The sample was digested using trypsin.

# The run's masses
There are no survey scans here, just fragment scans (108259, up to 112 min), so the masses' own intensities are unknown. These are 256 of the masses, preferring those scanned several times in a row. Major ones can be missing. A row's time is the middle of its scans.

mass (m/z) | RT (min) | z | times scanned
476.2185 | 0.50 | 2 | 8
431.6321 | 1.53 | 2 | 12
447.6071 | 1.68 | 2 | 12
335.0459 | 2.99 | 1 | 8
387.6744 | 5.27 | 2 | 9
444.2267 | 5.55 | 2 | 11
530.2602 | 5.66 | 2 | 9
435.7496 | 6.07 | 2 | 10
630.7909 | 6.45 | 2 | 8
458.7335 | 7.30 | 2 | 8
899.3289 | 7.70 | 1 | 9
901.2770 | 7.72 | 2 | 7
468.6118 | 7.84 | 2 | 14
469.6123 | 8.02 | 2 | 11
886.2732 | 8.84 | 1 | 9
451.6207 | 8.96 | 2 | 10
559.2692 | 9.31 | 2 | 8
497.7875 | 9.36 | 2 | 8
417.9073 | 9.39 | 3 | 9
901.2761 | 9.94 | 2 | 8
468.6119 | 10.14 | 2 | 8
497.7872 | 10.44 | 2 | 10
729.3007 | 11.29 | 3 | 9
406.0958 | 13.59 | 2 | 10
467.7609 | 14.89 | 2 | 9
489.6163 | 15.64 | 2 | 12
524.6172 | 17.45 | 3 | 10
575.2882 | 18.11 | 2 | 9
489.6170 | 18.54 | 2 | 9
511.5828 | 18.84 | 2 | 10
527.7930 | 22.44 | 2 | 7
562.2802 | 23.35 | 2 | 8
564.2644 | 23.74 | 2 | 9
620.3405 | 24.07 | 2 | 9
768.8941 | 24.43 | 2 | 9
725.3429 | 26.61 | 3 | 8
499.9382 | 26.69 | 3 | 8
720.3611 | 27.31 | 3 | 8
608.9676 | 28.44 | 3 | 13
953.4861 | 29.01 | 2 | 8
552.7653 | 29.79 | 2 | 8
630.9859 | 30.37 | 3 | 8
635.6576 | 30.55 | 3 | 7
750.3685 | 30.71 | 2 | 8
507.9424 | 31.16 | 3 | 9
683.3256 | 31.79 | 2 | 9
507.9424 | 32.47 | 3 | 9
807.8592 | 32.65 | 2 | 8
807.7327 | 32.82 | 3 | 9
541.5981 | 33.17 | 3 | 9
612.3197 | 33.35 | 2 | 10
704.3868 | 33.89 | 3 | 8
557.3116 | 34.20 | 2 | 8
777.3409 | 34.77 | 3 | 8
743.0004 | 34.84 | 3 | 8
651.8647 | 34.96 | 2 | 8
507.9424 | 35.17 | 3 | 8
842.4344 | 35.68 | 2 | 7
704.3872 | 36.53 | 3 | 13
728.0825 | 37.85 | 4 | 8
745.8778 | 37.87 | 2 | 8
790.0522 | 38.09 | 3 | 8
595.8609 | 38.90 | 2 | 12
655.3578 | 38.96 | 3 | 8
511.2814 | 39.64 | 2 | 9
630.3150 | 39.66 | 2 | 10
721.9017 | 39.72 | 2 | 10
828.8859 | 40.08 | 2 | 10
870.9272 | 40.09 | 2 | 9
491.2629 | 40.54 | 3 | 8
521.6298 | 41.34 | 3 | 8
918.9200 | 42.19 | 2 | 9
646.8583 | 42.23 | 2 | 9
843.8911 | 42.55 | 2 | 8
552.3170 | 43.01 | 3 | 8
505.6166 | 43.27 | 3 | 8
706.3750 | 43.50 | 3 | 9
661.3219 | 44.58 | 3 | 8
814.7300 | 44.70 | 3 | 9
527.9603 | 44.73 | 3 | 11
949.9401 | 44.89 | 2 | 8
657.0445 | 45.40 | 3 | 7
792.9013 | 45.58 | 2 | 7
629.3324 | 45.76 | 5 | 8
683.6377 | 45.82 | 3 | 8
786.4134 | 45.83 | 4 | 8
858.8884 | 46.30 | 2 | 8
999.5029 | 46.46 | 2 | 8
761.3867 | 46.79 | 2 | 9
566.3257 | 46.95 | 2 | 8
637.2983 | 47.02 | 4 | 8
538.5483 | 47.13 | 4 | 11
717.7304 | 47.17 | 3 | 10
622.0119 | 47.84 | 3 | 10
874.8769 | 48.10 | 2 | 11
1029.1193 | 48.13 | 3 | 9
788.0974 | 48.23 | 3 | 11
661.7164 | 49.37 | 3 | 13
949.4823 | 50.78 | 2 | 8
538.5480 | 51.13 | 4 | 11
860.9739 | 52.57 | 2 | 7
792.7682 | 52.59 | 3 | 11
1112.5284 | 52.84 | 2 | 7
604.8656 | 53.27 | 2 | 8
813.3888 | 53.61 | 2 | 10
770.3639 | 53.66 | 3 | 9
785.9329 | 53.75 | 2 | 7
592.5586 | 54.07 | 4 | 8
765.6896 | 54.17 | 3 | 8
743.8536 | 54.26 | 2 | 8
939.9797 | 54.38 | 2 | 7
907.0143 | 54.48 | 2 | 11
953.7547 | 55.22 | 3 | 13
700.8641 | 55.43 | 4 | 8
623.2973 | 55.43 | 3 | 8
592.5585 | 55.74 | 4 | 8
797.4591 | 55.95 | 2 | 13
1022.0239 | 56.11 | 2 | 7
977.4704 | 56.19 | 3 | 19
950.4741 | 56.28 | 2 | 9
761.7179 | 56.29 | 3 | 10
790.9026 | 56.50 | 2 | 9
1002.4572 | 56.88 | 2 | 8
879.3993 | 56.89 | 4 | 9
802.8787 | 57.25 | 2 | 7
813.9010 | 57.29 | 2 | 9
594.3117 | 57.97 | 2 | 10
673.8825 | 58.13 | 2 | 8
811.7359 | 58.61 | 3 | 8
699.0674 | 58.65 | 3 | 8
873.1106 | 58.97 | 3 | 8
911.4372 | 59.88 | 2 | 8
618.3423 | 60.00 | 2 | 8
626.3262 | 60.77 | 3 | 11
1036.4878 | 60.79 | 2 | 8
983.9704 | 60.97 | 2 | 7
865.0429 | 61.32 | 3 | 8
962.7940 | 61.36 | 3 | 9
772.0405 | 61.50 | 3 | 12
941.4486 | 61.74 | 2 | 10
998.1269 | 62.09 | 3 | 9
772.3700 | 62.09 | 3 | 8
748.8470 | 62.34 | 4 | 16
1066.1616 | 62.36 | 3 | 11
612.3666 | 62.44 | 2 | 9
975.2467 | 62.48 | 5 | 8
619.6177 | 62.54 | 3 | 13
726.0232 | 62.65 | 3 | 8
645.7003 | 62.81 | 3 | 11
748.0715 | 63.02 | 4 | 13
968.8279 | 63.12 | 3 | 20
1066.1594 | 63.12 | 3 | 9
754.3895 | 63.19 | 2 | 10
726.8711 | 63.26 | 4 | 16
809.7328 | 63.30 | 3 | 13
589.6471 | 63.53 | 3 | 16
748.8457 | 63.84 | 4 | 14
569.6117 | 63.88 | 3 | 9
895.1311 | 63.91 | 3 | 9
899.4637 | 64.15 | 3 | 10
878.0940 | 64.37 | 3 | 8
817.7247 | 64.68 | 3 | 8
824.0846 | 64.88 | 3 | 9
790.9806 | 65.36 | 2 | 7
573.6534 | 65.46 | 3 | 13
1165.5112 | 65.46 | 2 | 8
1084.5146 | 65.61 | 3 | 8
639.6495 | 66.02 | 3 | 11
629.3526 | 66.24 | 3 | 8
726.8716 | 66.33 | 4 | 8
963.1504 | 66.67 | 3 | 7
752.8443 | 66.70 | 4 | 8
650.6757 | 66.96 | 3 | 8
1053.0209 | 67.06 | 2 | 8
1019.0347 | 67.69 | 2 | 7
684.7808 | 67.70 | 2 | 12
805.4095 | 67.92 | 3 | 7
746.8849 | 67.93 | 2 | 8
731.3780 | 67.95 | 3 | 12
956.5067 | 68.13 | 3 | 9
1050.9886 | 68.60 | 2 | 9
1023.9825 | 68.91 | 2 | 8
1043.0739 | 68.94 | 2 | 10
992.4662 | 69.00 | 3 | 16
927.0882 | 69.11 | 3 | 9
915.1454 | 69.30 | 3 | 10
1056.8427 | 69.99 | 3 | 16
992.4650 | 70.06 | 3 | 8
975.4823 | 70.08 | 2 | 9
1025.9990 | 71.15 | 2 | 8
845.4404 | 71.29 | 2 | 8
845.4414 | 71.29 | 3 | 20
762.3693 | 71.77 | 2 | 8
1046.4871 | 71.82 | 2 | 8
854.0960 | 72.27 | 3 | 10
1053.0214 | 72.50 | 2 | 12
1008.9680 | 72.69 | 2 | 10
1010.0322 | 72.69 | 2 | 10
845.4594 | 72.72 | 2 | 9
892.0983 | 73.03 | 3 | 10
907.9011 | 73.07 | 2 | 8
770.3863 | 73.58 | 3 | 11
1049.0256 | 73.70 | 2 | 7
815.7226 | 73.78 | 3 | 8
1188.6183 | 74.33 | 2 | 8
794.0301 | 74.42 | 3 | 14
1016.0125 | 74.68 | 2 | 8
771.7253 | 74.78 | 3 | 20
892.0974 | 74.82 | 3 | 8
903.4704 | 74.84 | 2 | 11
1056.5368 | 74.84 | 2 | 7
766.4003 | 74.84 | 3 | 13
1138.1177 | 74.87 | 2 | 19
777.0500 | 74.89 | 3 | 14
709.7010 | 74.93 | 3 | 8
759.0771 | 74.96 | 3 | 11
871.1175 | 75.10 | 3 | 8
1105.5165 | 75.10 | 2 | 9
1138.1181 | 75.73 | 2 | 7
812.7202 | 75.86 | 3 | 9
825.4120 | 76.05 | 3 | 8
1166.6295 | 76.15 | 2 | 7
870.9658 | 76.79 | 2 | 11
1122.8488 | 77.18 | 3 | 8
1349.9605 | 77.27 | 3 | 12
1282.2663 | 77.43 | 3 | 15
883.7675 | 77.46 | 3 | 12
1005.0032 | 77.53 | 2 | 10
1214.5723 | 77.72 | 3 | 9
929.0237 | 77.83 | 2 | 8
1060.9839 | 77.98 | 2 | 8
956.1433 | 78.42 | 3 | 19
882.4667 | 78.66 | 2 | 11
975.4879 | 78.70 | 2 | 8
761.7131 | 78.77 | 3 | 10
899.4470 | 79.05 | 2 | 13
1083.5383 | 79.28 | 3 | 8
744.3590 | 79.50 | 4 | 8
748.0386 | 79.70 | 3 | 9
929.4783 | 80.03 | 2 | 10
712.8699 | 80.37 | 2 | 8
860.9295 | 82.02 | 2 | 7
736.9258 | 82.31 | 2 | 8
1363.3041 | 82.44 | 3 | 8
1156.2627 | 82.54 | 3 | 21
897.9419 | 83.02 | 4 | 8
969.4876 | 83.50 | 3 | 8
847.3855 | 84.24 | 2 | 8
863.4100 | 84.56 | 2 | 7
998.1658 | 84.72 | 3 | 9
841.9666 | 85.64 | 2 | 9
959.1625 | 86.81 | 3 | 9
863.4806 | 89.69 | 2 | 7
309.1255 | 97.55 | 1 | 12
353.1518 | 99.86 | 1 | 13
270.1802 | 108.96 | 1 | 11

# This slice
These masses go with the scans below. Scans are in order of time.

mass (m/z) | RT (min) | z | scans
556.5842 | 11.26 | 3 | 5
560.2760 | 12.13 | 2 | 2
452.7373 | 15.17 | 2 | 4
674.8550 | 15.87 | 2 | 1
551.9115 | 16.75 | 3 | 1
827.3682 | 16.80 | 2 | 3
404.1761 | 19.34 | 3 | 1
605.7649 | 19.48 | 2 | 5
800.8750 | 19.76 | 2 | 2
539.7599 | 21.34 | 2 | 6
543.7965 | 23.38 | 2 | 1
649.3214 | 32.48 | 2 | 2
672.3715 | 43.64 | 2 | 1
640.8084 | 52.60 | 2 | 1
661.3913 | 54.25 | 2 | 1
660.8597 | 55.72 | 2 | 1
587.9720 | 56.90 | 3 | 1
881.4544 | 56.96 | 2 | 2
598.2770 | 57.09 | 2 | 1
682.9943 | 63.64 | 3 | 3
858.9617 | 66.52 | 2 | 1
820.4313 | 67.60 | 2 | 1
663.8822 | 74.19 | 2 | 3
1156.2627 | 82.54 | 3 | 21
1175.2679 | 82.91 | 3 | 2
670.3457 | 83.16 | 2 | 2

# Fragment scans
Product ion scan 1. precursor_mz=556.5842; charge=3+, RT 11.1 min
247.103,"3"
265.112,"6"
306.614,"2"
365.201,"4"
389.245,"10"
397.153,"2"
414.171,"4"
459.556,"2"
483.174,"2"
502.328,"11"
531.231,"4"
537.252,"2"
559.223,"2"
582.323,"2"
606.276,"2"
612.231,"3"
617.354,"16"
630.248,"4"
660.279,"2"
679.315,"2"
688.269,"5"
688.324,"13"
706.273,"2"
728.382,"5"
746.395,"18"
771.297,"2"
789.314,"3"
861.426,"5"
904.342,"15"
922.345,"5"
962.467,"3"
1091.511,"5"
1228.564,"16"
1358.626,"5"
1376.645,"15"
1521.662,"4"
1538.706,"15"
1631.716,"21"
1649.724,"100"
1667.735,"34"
Peak annotations: -
Likeliest peptide: unknown

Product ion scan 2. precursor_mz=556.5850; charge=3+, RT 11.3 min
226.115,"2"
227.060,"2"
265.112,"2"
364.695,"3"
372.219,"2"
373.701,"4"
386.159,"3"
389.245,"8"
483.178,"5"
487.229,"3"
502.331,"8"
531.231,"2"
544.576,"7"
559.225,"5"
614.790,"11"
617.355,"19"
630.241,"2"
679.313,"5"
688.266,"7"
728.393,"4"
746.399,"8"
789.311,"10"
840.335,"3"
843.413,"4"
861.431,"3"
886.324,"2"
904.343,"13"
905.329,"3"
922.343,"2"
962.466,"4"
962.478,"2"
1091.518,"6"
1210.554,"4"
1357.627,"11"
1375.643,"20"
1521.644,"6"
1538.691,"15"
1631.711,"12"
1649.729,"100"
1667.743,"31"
Peak annotations: -
Likeliest peptide: unidentified

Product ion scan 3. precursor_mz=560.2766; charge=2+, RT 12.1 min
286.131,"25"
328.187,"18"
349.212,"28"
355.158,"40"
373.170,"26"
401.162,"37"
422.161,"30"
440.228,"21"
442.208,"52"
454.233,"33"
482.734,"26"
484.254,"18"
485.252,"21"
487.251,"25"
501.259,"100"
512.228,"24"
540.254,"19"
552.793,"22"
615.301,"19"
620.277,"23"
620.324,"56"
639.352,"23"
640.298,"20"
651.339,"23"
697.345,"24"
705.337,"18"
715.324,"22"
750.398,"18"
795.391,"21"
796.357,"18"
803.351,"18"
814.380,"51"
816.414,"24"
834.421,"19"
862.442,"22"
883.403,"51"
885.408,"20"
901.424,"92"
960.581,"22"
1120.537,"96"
Peak annotations:
mz,ion
620.32,y6
834.42,y8
401.16,b4
814.38,b8
901.42,b9
816.41,y8-H2O
883.40,b9-H2O
442.21,b9-H2O^2+
373.17,a4
Likeliest peptide: VGEDVKDASVT
Probability: 99%

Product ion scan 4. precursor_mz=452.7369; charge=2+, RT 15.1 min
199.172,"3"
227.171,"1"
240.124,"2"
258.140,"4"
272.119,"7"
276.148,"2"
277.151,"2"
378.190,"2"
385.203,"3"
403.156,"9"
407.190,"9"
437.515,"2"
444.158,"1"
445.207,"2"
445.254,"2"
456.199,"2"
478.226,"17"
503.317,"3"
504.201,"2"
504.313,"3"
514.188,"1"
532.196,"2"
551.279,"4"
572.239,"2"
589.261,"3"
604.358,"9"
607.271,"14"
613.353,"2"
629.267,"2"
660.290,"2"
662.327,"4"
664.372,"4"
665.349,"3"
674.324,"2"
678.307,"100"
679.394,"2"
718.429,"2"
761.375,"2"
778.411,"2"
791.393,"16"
Peak annotations:
mz,ion
276.15,y2
407.19,y3
478.23,y4
607.27,y5
678.31,y6
791.39,y7
227.17,b2
258.14,y2-H2O
589.26,y5-H2O
660.29,y6-H2O
272.12,internal AEA
385.20,internal LAEA
Likeliest peptide: ILAEAMEK
Probability: 95%

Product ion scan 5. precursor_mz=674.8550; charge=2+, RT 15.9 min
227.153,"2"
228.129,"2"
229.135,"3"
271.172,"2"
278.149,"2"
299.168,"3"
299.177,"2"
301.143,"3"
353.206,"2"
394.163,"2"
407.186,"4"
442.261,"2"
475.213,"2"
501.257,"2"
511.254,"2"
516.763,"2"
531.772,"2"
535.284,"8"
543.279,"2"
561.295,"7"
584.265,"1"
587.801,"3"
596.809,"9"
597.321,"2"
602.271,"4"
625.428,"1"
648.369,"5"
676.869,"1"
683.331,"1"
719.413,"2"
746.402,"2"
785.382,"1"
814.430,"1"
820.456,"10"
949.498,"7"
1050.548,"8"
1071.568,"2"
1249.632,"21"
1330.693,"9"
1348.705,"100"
Peak annotations:
mz,ion
278.15,y2
535.28,y4
648.37,y5
719.41,y6
820.46,y7
949.50,y8
1050.55,y9
561.30,y10^2+
596.81,y11^2+
1249.63,y12
299.17,b4
814.43,b9
1071.57,b11
587.80,y11-H2O^2+
511.25,b6-H2O
683.33,b8-H2O
1348.71,prec
442.26,internal ALKE
Likeliest peptide: VGAATETALKEMK
Probability: 99%

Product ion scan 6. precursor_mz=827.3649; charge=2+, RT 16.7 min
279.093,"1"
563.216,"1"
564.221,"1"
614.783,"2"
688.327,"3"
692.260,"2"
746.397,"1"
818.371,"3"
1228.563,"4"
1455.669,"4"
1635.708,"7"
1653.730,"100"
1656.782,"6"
Peak annotations:
mz,ion
746.40,y6
1228.56,y10
614.78,y10^2+
688.33,y11^2+
279.09,b2
563.22,b4
692.26,b5
Likeliest peptide: DYFHETDEDINKK
Probability: 90%

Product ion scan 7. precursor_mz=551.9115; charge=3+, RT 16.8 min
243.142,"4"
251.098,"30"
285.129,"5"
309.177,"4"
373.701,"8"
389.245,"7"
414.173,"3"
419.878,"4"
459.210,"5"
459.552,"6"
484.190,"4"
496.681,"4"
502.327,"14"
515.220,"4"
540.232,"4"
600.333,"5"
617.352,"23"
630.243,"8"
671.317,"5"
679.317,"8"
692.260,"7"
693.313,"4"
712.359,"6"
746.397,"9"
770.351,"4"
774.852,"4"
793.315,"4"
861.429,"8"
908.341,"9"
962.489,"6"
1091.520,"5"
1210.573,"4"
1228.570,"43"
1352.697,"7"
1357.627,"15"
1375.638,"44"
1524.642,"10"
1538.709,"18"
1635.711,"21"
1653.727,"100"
Same neutral mass as scan 6, in a different charge state and at about the same time. Recurring here: that scan's b5, y6 and y10.
Peak annotations:
mz,ion
389.25,y3
502.33,y4
617.35,y5
309.18,y5^2+
746.40,y6
373.70,y6^2+
861.43,y7
962.49,y8
1091.52,y9
1228.57,y10
1375.64,y11
1538.71,y12
692.26,b5
793.32,b6
908.34,b7
600.33,y5-NH3
1210.57,y10-H2O
1357.63,y11-H2O
679.32,y11-H2O^2+
251.10,a2
1653.73,prec
243.14,internal NK
414.17,internal FHE
515.22,internal FHET
Likeliest peptide: DYFHETDEDINKK
Probability: 99%

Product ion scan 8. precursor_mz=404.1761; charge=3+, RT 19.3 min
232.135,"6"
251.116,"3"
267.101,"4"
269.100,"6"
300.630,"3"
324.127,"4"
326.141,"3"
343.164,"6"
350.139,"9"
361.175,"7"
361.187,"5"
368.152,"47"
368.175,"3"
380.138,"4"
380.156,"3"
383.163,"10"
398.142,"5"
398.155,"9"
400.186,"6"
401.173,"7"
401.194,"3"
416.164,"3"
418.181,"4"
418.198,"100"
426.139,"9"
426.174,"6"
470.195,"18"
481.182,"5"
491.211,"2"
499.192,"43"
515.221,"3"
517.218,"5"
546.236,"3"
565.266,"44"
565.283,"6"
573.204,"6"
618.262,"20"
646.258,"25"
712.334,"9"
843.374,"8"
Peak annotations:
mz,ion
232.14,y2
361.18,y3
418.20,y4
565.27,y5
712.33,y6
843.37,y7
368.15,b3
499.19,b4
646.26,b5
400.19,y4-H2O
401.17,y4-NH3
546.24,y9-H2O^2+
350.14,b3-H2O
481.18,b4-H2O
618.26,a5
398.14,internal EHM
Likeliest peptide: TEHMFFGEGR
Probability: 99%

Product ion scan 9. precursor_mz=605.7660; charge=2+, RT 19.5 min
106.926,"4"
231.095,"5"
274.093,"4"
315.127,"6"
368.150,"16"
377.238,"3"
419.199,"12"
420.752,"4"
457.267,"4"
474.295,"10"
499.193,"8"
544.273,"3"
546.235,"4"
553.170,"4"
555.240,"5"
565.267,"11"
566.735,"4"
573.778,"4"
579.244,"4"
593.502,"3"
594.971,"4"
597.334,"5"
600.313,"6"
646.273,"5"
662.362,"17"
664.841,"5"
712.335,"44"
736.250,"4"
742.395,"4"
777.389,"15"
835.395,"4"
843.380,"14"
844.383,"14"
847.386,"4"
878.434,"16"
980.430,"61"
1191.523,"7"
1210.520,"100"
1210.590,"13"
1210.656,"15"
Same neutral mass as scan 8, at another charge and at about the same time. The peaks in common include that scan's b3, b4, y5, y6 and y7.
Peak annotations:
mz,ion
565.27,y5
712.34,y6
843.38,y7
980.43,y8
555.24,y9^2+
231.10,b2
368.15,b3
499.19,b4
546.24,y9-H2O^2+
1210.52,prec
844.38,y7 isotope
Likeliest peptide: TEHMFFGEGR
Probability: 99%

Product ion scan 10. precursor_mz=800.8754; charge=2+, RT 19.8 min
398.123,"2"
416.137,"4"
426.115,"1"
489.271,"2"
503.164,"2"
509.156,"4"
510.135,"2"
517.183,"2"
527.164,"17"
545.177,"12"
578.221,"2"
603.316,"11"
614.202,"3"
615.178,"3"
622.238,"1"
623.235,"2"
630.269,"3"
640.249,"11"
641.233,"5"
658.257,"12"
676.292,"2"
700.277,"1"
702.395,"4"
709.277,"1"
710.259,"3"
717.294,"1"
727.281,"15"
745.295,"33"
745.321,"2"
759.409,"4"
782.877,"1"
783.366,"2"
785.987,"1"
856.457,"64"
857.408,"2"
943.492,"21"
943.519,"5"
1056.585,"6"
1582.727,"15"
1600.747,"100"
Peak annotations:
mz,ion
489.27,y4
603.32,y5
702.40,y6
759.41,y7
856.46,y8
943.49,y9
1056.59,y10
416.14,b4
545.18,b5
658.26,b6
745.30,b7
398.12,b4-H2O
527.16,b5-H2O
640.25,b6-H2O
641.23,b6-NH3
727.28,b7-H2O
517.18,a5
630.27,a6
1600.75,prec
Likeliest peptide: ENGDELSPGVNQSVR
Probability: 99%

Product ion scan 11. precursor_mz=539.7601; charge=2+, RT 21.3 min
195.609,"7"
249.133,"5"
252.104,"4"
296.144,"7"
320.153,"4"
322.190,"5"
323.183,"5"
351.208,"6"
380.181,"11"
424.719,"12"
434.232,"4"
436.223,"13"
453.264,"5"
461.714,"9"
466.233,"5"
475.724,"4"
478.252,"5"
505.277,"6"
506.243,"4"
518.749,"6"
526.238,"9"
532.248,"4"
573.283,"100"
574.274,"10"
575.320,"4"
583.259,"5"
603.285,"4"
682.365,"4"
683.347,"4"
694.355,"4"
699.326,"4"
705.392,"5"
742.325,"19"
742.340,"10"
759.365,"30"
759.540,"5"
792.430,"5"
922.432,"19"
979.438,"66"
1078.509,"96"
Peak annotations:
mz,ion
322.19,y2
436.22,y3
573.28,y4
759.37,y5
380.18,y5^2+
922.43,y6
461.71,y6^2+
979.44,y7
320.15,b3
506.24,b4
742.34,y5-NH3
1078.51,prec
252.10,internal HN
Likeliest peptide: VGYWHNFR
Probability: 99%

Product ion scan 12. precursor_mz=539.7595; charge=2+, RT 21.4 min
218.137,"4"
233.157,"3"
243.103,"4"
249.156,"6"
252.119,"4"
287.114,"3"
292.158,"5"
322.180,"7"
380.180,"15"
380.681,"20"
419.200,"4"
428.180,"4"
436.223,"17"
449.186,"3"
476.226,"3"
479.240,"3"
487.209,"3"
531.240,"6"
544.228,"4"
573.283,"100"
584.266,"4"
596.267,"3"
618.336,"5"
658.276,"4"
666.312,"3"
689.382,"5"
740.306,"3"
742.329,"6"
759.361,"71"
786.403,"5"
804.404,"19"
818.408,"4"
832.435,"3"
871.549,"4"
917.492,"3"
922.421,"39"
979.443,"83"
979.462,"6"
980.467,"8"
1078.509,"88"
Same precursor as scan 11 and at about the same time. The peaks in common include that scan's y3, y4, y5, y5^2+, y6 and y7.
Peak annotations:
mz,ion
436.22,y3
573.28,y4
759.36,y5
380.18,y5^2+
922.42,y6
979.44,y7
419.20,y3-NH3
742.33,y5-NH3
740.31,b6-NH3
531.24,prec-NH3^2+
1078.51,prec
544.23,internal GYWH
Likeliest peptide: VGYWHNFR
Probability: 99%

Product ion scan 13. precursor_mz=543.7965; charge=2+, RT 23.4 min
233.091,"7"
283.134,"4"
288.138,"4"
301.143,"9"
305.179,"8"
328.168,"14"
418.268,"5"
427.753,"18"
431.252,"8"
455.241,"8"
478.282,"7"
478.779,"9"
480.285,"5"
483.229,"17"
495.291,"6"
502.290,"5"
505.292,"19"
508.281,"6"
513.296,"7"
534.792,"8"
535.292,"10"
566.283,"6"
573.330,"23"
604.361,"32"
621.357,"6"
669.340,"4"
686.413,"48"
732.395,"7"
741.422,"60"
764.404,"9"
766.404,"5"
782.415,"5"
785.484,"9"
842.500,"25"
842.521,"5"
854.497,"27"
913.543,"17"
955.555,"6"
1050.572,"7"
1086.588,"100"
Peak annotations:
mz,ion
305.18,y3
418.27,y4
505.29,y5
604.36,y6
741.42,y7
854.50,y8
427.75,y8^2+
955.56,y9
478.28,y9^2+
233.09,b2
483.23,b4
669.34,b6
782.42,b7
328.17,b3-H2O
764.40,b7-H2O
455.24,a4
534.79,prec-H2O^2+
535.29,prec-NH3^2+
1086.59,prec
Likeliest peptide: MTIHVSLASK
Probability: 95%

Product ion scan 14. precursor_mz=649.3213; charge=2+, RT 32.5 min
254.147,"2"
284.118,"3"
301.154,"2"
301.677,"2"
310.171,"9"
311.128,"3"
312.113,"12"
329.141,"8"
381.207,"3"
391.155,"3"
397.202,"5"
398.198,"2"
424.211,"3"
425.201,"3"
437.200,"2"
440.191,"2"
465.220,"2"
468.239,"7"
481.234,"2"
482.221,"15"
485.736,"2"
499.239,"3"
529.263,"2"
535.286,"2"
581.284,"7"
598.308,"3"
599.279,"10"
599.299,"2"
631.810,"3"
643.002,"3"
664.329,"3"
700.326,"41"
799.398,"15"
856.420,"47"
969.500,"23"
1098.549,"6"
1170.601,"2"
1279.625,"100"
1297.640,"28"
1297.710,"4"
Peak annotations:
mz,ion
310.17,y2
381.21,y3
468.24,y4
599.28,y5
700.33,y6
799.40,y7
856.42,y8
969.50,y9
1098.55,y10
329.14,b3
499.24,b5
598.31,b6
311.13,b3-H2O
312.11,b3-NH3
424.21,b4-H2O
425.20,b4-NH3
481.23,b5-H2O
482.22,b5-NH3
581.28,b6-NH3
301.15,a3
Likeliest peptide: QAELGVTMSAYK
Probability: 99%

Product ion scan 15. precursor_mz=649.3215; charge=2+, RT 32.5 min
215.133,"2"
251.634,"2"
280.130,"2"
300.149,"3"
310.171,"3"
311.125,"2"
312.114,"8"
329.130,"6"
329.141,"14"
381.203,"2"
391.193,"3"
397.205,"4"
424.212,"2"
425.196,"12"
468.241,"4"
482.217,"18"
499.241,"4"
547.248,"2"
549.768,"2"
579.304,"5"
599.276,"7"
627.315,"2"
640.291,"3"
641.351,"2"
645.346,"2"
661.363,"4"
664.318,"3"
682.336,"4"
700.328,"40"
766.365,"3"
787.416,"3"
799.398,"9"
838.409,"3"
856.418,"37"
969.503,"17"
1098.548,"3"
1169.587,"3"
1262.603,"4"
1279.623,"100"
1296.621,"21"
The same precursor as scan 14 and at about the same time. Recurring here: that scan's y3, y4, y5, y6, y7, y8, y9 and y10.
Peak annotations:
mz,ion
310.17,y2
381.20,y3
468.24,y4
599.28,y5
700.33,y6
799.40,y7
856.42,y8
969.50,y9
1098.55,y10
549.77,y10^2+
1169.59,y11
329.14,b3
499.24,b5
391.19,y7-H2O^2+
838.41,y8-H2O
312.11,b3-NH3
424.21,b4-H2O
425.20,b4-NH3
482.22,b5-NH3
682.34,b7-NH3
Likeliest peptide: QAELGVTMSAYK
Probability: 99%

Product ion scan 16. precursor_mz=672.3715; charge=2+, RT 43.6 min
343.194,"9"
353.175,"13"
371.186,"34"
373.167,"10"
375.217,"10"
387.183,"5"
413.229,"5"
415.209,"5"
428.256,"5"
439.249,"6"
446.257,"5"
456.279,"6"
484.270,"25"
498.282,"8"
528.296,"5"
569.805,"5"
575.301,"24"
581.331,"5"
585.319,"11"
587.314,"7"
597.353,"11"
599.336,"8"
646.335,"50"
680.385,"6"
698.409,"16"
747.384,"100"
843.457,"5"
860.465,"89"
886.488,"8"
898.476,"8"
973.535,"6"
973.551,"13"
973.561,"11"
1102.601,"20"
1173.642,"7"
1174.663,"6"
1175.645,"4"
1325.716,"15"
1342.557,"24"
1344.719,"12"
Peak annotations:
mz,ion
646.34,y5
747.38,y6
860.47,y7
973.56,y8
371.19,b3
484.27,b4
597.35,b5
698.41,b6
585.32,b10^2+
843.46,y7-NH3
599.34,y10-NH3^2+
353.18,b3-H2O
680.39,b6-H2O
343.19,a3
456.28,a4
Likeliest peptide: EQIIITSPMRR
Probability: 99%

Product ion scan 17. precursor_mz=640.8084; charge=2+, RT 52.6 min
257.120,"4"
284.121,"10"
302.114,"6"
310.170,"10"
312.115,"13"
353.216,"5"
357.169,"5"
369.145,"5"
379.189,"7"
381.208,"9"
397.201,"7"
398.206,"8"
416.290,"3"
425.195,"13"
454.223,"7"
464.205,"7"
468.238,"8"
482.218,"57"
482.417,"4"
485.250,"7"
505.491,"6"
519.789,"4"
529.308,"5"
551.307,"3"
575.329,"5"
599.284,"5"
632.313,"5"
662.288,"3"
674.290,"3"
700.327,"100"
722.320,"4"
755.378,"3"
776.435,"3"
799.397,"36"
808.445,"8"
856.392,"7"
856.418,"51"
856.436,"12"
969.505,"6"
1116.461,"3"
Against scan 14, this peptide measures about 17.03 Da lighter. Shared peaks include that scan's y2, y3, y4, y5, y6, y7, y8 and y9. Moved by the same mass: scan 14's b3 to 312.12, b5 to 482.22.
Peak annotations:
mz,ion
310.17,y2
381.21,y3
468.24,y4
599.28,y5
700.33,y6
799.40,y7
856.42,y8
969.51,y9
485.25,y9^2+
312.12,b3
425.20,b4
482.22,b5
464.21,b5-H2O
284.12,a3
397.20,a4
454.22,a5
Likeliest peptide: (pyro)-QAELGVTMSAYK
Probability: 99%

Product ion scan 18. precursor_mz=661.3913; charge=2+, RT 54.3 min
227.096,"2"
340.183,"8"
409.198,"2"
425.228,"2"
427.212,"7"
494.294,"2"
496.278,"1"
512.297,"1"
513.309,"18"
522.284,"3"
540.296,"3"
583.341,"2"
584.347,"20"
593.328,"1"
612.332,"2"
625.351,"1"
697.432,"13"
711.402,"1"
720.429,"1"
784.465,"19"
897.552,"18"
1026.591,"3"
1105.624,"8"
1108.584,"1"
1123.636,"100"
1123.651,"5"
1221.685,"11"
Peak annotations:
mz,ion
513.31,y5
584.35,y6
697.43,y7
784.47,y8
897.55,y9
1026.59,y10
1123.65,y11
625.35,b6
496.28,y5-NH3
1105.62,y11-H2O
720.43,b7-H2O
340.18,internal PEL
Likeliest peptide: VVPELSLAPVAAR
Probability: 99%

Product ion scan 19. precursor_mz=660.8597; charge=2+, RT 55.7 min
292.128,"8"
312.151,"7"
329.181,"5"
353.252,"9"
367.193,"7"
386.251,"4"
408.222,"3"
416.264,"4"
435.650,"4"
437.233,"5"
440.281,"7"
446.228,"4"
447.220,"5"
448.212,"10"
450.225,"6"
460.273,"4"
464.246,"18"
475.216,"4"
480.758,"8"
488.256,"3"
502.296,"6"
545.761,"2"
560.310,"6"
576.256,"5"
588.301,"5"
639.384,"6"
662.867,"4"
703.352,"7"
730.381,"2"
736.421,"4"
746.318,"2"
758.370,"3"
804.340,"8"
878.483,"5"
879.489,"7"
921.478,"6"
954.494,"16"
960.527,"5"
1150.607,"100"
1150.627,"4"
Peak annotations:
mz,ion
367.19,y3
464.25,y4
954.49,y8
1150.61,y10
447.22,y4-NH3
475.22,internal PVDY
588.30,internal PVDYL
Likeliest peptide: AVPVDYLVPGYK
Probability: 90%

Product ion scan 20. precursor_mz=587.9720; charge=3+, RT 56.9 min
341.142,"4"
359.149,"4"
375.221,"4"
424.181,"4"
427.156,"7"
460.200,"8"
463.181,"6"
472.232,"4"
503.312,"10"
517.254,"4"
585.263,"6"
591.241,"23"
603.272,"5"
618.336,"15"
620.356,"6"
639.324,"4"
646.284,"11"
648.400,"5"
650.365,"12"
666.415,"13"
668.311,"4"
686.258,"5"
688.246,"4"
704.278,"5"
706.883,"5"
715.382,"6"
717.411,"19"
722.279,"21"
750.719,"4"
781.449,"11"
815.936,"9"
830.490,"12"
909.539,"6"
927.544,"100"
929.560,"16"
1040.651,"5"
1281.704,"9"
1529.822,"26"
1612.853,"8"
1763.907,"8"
Peak annotations:
mz,ion
375.22,y3
503.31,y4
618.34,y5
717.41,y6
830.49,y7
927.54,y8
650.37,y11^2+
1529.82,y13
815.94,y14^2+
463.18,b4
591.24,b5
722.28,b6
909.54,y8-H2O
1281.70,y11-H2O
1612.85,y14-H2O
704.28,b6-H2O
460.20,internal TTEQ
666.42,internal PIVDKL
Likeliest peptide: MTTEQMLPIVDKLDK
Probability: 99%

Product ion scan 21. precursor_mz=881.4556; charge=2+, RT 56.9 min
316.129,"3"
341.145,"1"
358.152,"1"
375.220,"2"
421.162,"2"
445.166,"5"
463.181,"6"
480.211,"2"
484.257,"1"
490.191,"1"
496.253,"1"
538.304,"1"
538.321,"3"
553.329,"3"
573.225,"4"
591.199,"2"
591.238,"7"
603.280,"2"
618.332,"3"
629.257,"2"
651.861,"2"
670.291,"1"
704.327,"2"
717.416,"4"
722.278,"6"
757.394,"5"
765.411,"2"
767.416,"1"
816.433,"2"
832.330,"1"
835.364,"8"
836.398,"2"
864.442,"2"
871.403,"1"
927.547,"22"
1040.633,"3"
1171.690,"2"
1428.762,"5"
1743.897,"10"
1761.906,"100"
Same neutral mass as scan 20, in a different charge state and at about the same time. The peaks in common include that scan's b4, b5, b6, y3, y5, y6 and y8.
Peak annotations:
mz,ion
375.22,y3
618.33,y5
717.42,y6
927.55,y8
1040.63,y9
1171.69,y10
1428.76,y12
765.41,y13^2+
463.18,b4
591.24,b5
722.28,b6
835.36,b7
316.13,b3-H2O
445.17,b4-H2O
573.23,b5-H2O
1761.91,prec
490.19,internal TEQM
553.33,internal PIVDK
Likeliest peptide: MTTEQMLPIVDKLDK
Probability: 99%

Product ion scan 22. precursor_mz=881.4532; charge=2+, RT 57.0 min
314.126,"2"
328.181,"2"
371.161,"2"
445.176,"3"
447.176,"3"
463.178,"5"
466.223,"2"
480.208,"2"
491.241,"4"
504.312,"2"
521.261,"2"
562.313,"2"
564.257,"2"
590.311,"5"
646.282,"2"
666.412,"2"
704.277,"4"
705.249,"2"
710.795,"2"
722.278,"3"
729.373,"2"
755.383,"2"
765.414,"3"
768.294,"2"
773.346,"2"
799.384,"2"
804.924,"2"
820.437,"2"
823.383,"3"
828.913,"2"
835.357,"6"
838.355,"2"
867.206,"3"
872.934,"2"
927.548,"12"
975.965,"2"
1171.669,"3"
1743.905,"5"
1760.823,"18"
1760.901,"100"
The same neutral mass as scan 20, at another charge and at about the same time. Recurring here: that scan's b4, b6 and y8.
Peak annotations:
mz,ion
927.55,y8
1171.67,y10
765.41,y13^2+
463.18,b4
722.28,b6
835.36,b7
445.18,b4-H2O
704.28,b6-H2O
705.25,b6-NH3
799.38,b14-H2O^2+
872.93,prec-NH3^2+
Likeliest peptide: MTTEQMLPIVDKLDK
Probability: 90%

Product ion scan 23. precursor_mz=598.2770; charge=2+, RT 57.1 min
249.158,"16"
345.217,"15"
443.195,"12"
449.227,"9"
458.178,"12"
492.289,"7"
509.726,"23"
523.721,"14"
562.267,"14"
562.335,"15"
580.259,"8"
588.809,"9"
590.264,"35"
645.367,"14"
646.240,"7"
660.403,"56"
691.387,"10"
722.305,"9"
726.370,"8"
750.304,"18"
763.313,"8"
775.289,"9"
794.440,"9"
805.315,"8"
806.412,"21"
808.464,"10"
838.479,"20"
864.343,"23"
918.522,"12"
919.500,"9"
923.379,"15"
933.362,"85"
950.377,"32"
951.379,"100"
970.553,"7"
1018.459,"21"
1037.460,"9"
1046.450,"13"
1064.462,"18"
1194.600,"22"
Peak annotations:
mz,ion
443.20,b4
590.26,b5
750.30,b6
864.34,b8
951.38,b9
1064.46,b10
933.36,b9-H2O
1046.45,b10-H2O
523.72,b10-H2O^2+
722.31,a6
923.38,a9
Likeliest peptide: TGFHFC(cam)GGSLI
Probability: 99%

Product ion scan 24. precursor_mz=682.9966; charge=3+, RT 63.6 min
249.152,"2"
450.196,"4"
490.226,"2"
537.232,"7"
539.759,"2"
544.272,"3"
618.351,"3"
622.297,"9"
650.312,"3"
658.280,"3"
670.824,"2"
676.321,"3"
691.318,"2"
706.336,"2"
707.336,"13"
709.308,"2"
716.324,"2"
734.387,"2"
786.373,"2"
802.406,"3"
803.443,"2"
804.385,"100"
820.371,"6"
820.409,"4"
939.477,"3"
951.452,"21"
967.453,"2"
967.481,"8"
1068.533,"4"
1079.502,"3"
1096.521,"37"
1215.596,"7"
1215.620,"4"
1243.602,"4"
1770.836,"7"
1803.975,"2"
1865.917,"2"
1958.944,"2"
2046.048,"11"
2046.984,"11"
Peak annotations:
mz,ion
450.20,y4
537.23,y5
650.31,y6
707.34,y7
804.39,y8
951.45,y9
1770.84,y16
618.35,b5
820.41,b7
967.48,b8
1096.52,b9
1243.60,b10
622.30,b10^2+
670.82,b11^2+
786.37,y8-H2O
820.37,y15-NH3^2+
1865.92,y17-H2O
802.41,b7-H2O
1079.50,b9-NH3
539.76,b9-H2O^2+
1068.53,a9
1215.60,a10
Likeliest peptide: YLNKVDSFEFPGLSGMDK
Probability: 99%

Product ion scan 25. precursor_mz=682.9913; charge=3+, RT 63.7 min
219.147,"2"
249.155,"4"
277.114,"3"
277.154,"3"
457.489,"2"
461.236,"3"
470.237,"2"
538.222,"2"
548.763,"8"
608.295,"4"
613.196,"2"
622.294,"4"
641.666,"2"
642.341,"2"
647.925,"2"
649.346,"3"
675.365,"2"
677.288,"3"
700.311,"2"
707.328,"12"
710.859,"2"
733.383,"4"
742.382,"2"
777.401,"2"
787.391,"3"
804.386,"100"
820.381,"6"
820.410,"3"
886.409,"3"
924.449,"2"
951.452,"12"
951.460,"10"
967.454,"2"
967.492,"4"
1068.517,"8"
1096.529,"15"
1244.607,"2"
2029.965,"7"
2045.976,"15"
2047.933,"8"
The same precursor as scan 24 and at about the same time. Recurring here: scan 24's b7, b8, b9, b10^2+, y7, y8 and y9.
Peak annotations:
mz,ion
707.33,y7
804.39,y8
951.46,y9
277.15,b2
733.38,b6
820.41,b7
967.49,b8
1096.53,b9
548.76,b9^2+
622.29,b10^2+
820.38,y15-NH3^2+
249.16,a2
277.11,internal FE
Likeliest peptide: YLNKVDSFEFPGLSGMDK
Probability: 90%

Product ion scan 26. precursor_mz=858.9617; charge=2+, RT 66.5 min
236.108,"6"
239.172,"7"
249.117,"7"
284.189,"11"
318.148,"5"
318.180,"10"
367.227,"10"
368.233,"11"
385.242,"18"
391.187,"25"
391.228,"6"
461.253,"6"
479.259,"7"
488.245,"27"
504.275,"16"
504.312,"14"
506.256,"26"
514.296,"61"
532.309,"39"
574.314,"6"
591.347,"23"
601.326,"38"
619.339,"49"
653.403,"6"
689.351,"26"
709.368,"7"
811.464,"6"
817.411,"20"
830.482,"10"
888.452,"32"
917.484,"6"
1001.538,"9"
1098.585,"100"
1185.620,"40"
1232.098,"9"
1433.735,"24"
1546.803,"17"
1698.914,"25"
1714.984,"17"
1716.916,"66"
Peak annotations:
mz,ion
391.19,y3
504.28,y4
689.35,y6
817.41,y7
888.45,y8
1001.54,y9
1098.59,y10
1185.62,y11
1433.74,y13
1546.80,y14
385.24,b4
532.31,b5
619.34,b6
367.23,b4-H2O
514.30,b5-H2O
601.33,b6-H2O
811.46,b8-H2O
504.31,a5
591.35,a6
1716.92,prec
Likeliest peptide: GLITFSPLAQGQLTDR
Probability: 99%

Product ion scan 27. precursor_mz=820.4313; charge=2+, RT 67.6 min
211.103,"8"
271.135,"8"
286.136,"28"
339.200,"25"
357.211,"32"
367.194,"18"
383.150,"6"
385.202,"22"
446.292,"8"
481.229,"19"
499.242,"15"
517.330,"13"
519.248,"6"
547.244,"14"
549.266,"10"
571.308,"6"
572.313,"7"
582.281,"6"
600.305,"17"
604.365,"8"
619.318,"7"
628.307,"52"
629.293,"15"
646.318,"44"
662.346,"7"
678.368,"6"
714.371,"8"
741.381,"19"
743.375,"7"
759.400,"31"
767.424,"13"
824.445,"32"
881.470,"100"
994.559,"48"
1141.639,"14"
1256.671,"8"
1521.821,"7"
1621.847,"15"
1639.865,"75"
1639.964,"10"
Peak annotations:
mz,ion
446.29,y4
517.33,y5
604.37,y6
767.42,y7
824.45,y8
881.47,y9
994.56,y10
1141.64,y11
571.31,y11^2+
286.14,b3
385.20,b4
499.24,b5
646.32,b6
759.40,b7
619.32,y12-H2O^2+
211.10,b2-H2O
367.19,b4-H2O
481.23,b5-H2O
628.31,b6-H2O
629.29,b6-NH3
741.38,b7-H2O
357.21,a4
1639.87,prec
Likeliest peptide: EVGVNFIGGYSALVSK
Probability: 99%

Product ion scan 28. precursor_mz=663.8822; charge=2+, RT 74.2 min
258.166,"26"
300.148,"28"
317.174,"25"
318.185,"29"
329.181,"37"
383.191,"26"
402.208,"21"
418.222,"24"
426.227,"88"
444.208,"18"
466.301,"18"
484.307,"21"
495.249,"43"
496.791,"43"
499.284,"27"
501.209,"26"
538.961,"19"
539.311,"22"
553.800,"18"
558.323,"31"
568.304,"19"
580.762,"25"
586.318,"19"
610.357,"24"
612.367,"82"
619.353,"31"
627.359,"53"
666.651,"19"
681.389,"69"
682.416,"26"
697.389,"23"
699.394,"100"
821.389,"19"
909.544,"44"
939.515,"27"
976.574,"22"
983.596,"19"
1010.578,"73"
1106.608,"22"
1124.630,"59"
Peak annotations: -
Likeliest peptide: unassigned

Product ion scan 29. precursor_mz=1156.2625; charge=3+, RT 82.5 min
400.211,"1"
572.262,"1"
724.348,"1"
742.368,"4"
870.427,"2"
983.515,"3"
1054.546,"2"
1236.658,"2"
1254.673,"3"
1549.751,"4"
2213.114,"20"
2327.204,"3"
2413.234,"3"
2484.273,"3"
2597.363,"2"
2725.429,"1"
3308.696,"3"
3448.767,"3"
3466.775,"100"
Peak annotations:
mz,ion
1549.75,y13
2213.11,y20
2413.23,y22
2484.27,y23
2597.36,y24
2725.43,y25
3308.70,y31
572.26,b6
742.37,b8
870.43,b9
983.52,b10
1054.55,b11
1254.67,b13
400.21,y3-H2O
1236.66,b13-H2O
3466.78,prec
Likeliest peptide: SAQLGDAVQLASLPPAGDILPNKTPC(cam)YITGWGR
Probability: 90%

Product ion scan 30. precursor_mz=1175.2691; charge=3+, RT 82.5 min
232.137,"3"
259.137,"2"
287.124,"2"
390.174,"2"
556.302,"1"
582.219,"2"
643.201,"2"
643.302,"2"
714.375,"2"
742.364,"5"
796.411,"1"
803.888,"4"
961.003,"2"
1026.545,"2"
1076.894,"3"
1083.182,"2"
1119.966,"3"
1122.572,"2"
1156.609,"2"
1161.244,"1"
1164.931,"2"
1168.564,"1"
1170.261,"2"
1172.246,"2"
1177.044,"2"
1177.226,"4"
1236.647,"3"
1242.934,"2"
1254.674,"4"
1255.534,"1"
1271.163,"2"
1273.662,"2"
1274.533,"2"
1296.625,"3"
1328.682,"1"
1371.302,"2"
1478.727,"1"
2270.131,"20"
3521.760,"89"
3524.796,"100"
Peak annotations:
mz,ion
232.14,y2
803.89,y13^2+
2270.13,y20
1271.16,y23^2+
1122.57,y31^3+
643.30,b7
742.36,b8
1254.67,b13
1236.65,b13-H2O
259.14,a3
714.38,a8
Likeliest peptide: SAQLGDAVQLASLPPAGDILPNK(cam)TPC(cam)YITGWGR
Probability: 30%

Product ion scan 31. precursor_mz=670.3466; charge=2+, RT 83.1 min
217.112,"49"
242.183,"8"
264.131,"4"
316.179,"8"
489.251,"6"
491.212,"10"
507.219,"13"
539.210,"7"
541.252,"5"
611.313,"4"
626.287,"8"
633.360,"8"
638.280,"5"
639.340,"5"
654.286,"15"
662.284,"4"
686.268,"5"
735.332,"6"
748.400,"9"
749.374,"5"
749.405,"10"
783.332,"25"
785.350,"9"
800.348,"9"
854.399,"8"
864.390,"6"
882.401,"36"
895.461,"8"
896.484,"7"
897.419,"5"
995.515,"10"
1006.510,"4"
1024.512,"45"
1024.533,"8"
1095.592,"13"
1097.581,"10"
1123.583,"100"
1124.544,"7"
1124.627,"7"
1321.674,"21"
Peak annotations:
mz,ion
854.40,y7
242.18,b2
748.40,b6
895.46,b7
1024.51,b8
1123.58,b9
1006.51,b8-H2O
491.21,internal DFEV
507.22,internal PFFD
539.21,internal FDFE
654.29,internal PFFDF
783.33,internal PFFDFE
Likeliest peptide: KIPFFDFEVPT
Probability: 99%

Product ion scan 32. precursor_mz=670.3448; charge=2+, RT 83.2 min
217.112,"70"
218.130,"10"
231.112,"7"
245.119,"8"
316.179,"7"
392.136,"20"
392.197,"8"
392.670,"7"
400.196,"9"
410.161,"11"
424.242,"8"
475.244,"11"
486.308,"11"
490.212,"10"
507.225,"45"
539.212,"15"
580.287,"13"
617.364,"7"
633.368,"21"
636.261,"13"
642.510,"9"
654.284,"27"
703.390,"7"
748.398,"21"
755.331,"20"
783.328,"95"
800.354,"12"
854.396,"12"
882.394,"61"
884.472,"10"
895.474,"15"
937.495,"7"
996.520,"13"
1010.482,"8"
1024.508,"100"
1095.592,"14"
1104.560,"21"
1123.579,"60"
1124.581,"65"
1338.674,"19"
The same precursor as scan 31 and at about the same time. Shared peaks include that scan's b6, b7, b8, b9 and y7.
Peak annotations:
mz,ion
854.40,y7
486.31,b4
633.37,b5
748.40,b6
895.47,b7
1024.51,b8
1123.58,b9
996.52,a8
392.20,internal PFF
507.23,internal PFFD
539.21,internal FDFE
783.33,internal PFFDFE
1124.58,b9 isotope
Likeliest peptide: KIPFFDFEVPT
Probability: 99%

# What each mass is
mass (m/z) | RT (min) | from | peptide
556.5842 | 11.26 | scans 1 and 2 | no label
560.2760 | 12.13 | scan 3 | VGEDVKDASVT
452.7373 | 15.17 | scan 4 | ILAEAMEK
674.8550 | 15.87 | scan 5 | VGAATETALKEMK
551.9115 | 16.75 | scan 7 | DYFHETDEDINKK
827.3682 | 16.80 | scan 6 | DYFHETDEDINKK
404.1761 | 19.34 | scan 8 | TEHMFFGEGR
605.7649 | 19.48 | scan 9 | TEHMFFGEGR
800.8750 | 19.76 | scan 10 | ENGDELSPGVNQSVR
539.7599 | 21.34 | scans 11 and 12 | VGYWHNFR
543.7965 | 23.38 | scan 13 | MTIHVSLASK
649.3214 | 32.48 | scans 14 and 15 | QAELGVTMSAYK
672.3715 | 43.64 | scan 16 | EQIIITSPMRR
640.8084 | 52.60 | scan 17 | (pyro)-QAELGVTMSAYK
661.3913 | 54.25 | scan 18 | VVPELSLAPVAAR
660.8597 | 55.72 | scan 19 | AVPVDYLVPGYK
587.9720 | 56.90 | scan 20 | MTTEQMLPIVDKLDK
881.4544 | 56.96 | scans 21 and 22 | MTTEQMLPIVDKLDK
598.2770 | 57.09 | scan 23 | TGFHFC(cam)GGSLI
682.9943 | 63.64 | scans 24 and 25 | YLNKVDSFEFPGLSGMDK
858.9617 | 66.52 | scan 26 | GLITFSPLAQGQLTDR
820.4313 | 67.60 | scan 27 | EVGVNFIGGYSALVSK
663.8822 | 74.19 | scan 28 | no label
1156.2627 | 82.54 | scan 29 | SAQLGDAVQLASLPPAGDILPNKTPC(cam)YITGWGR
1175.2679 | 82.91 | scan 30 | SAQLGDAVQLASLPPAGDILPNK(cam)TPC(cam)YITGWGR (only a guess)
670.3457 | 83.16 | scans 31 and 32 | KIPFFDFEVPT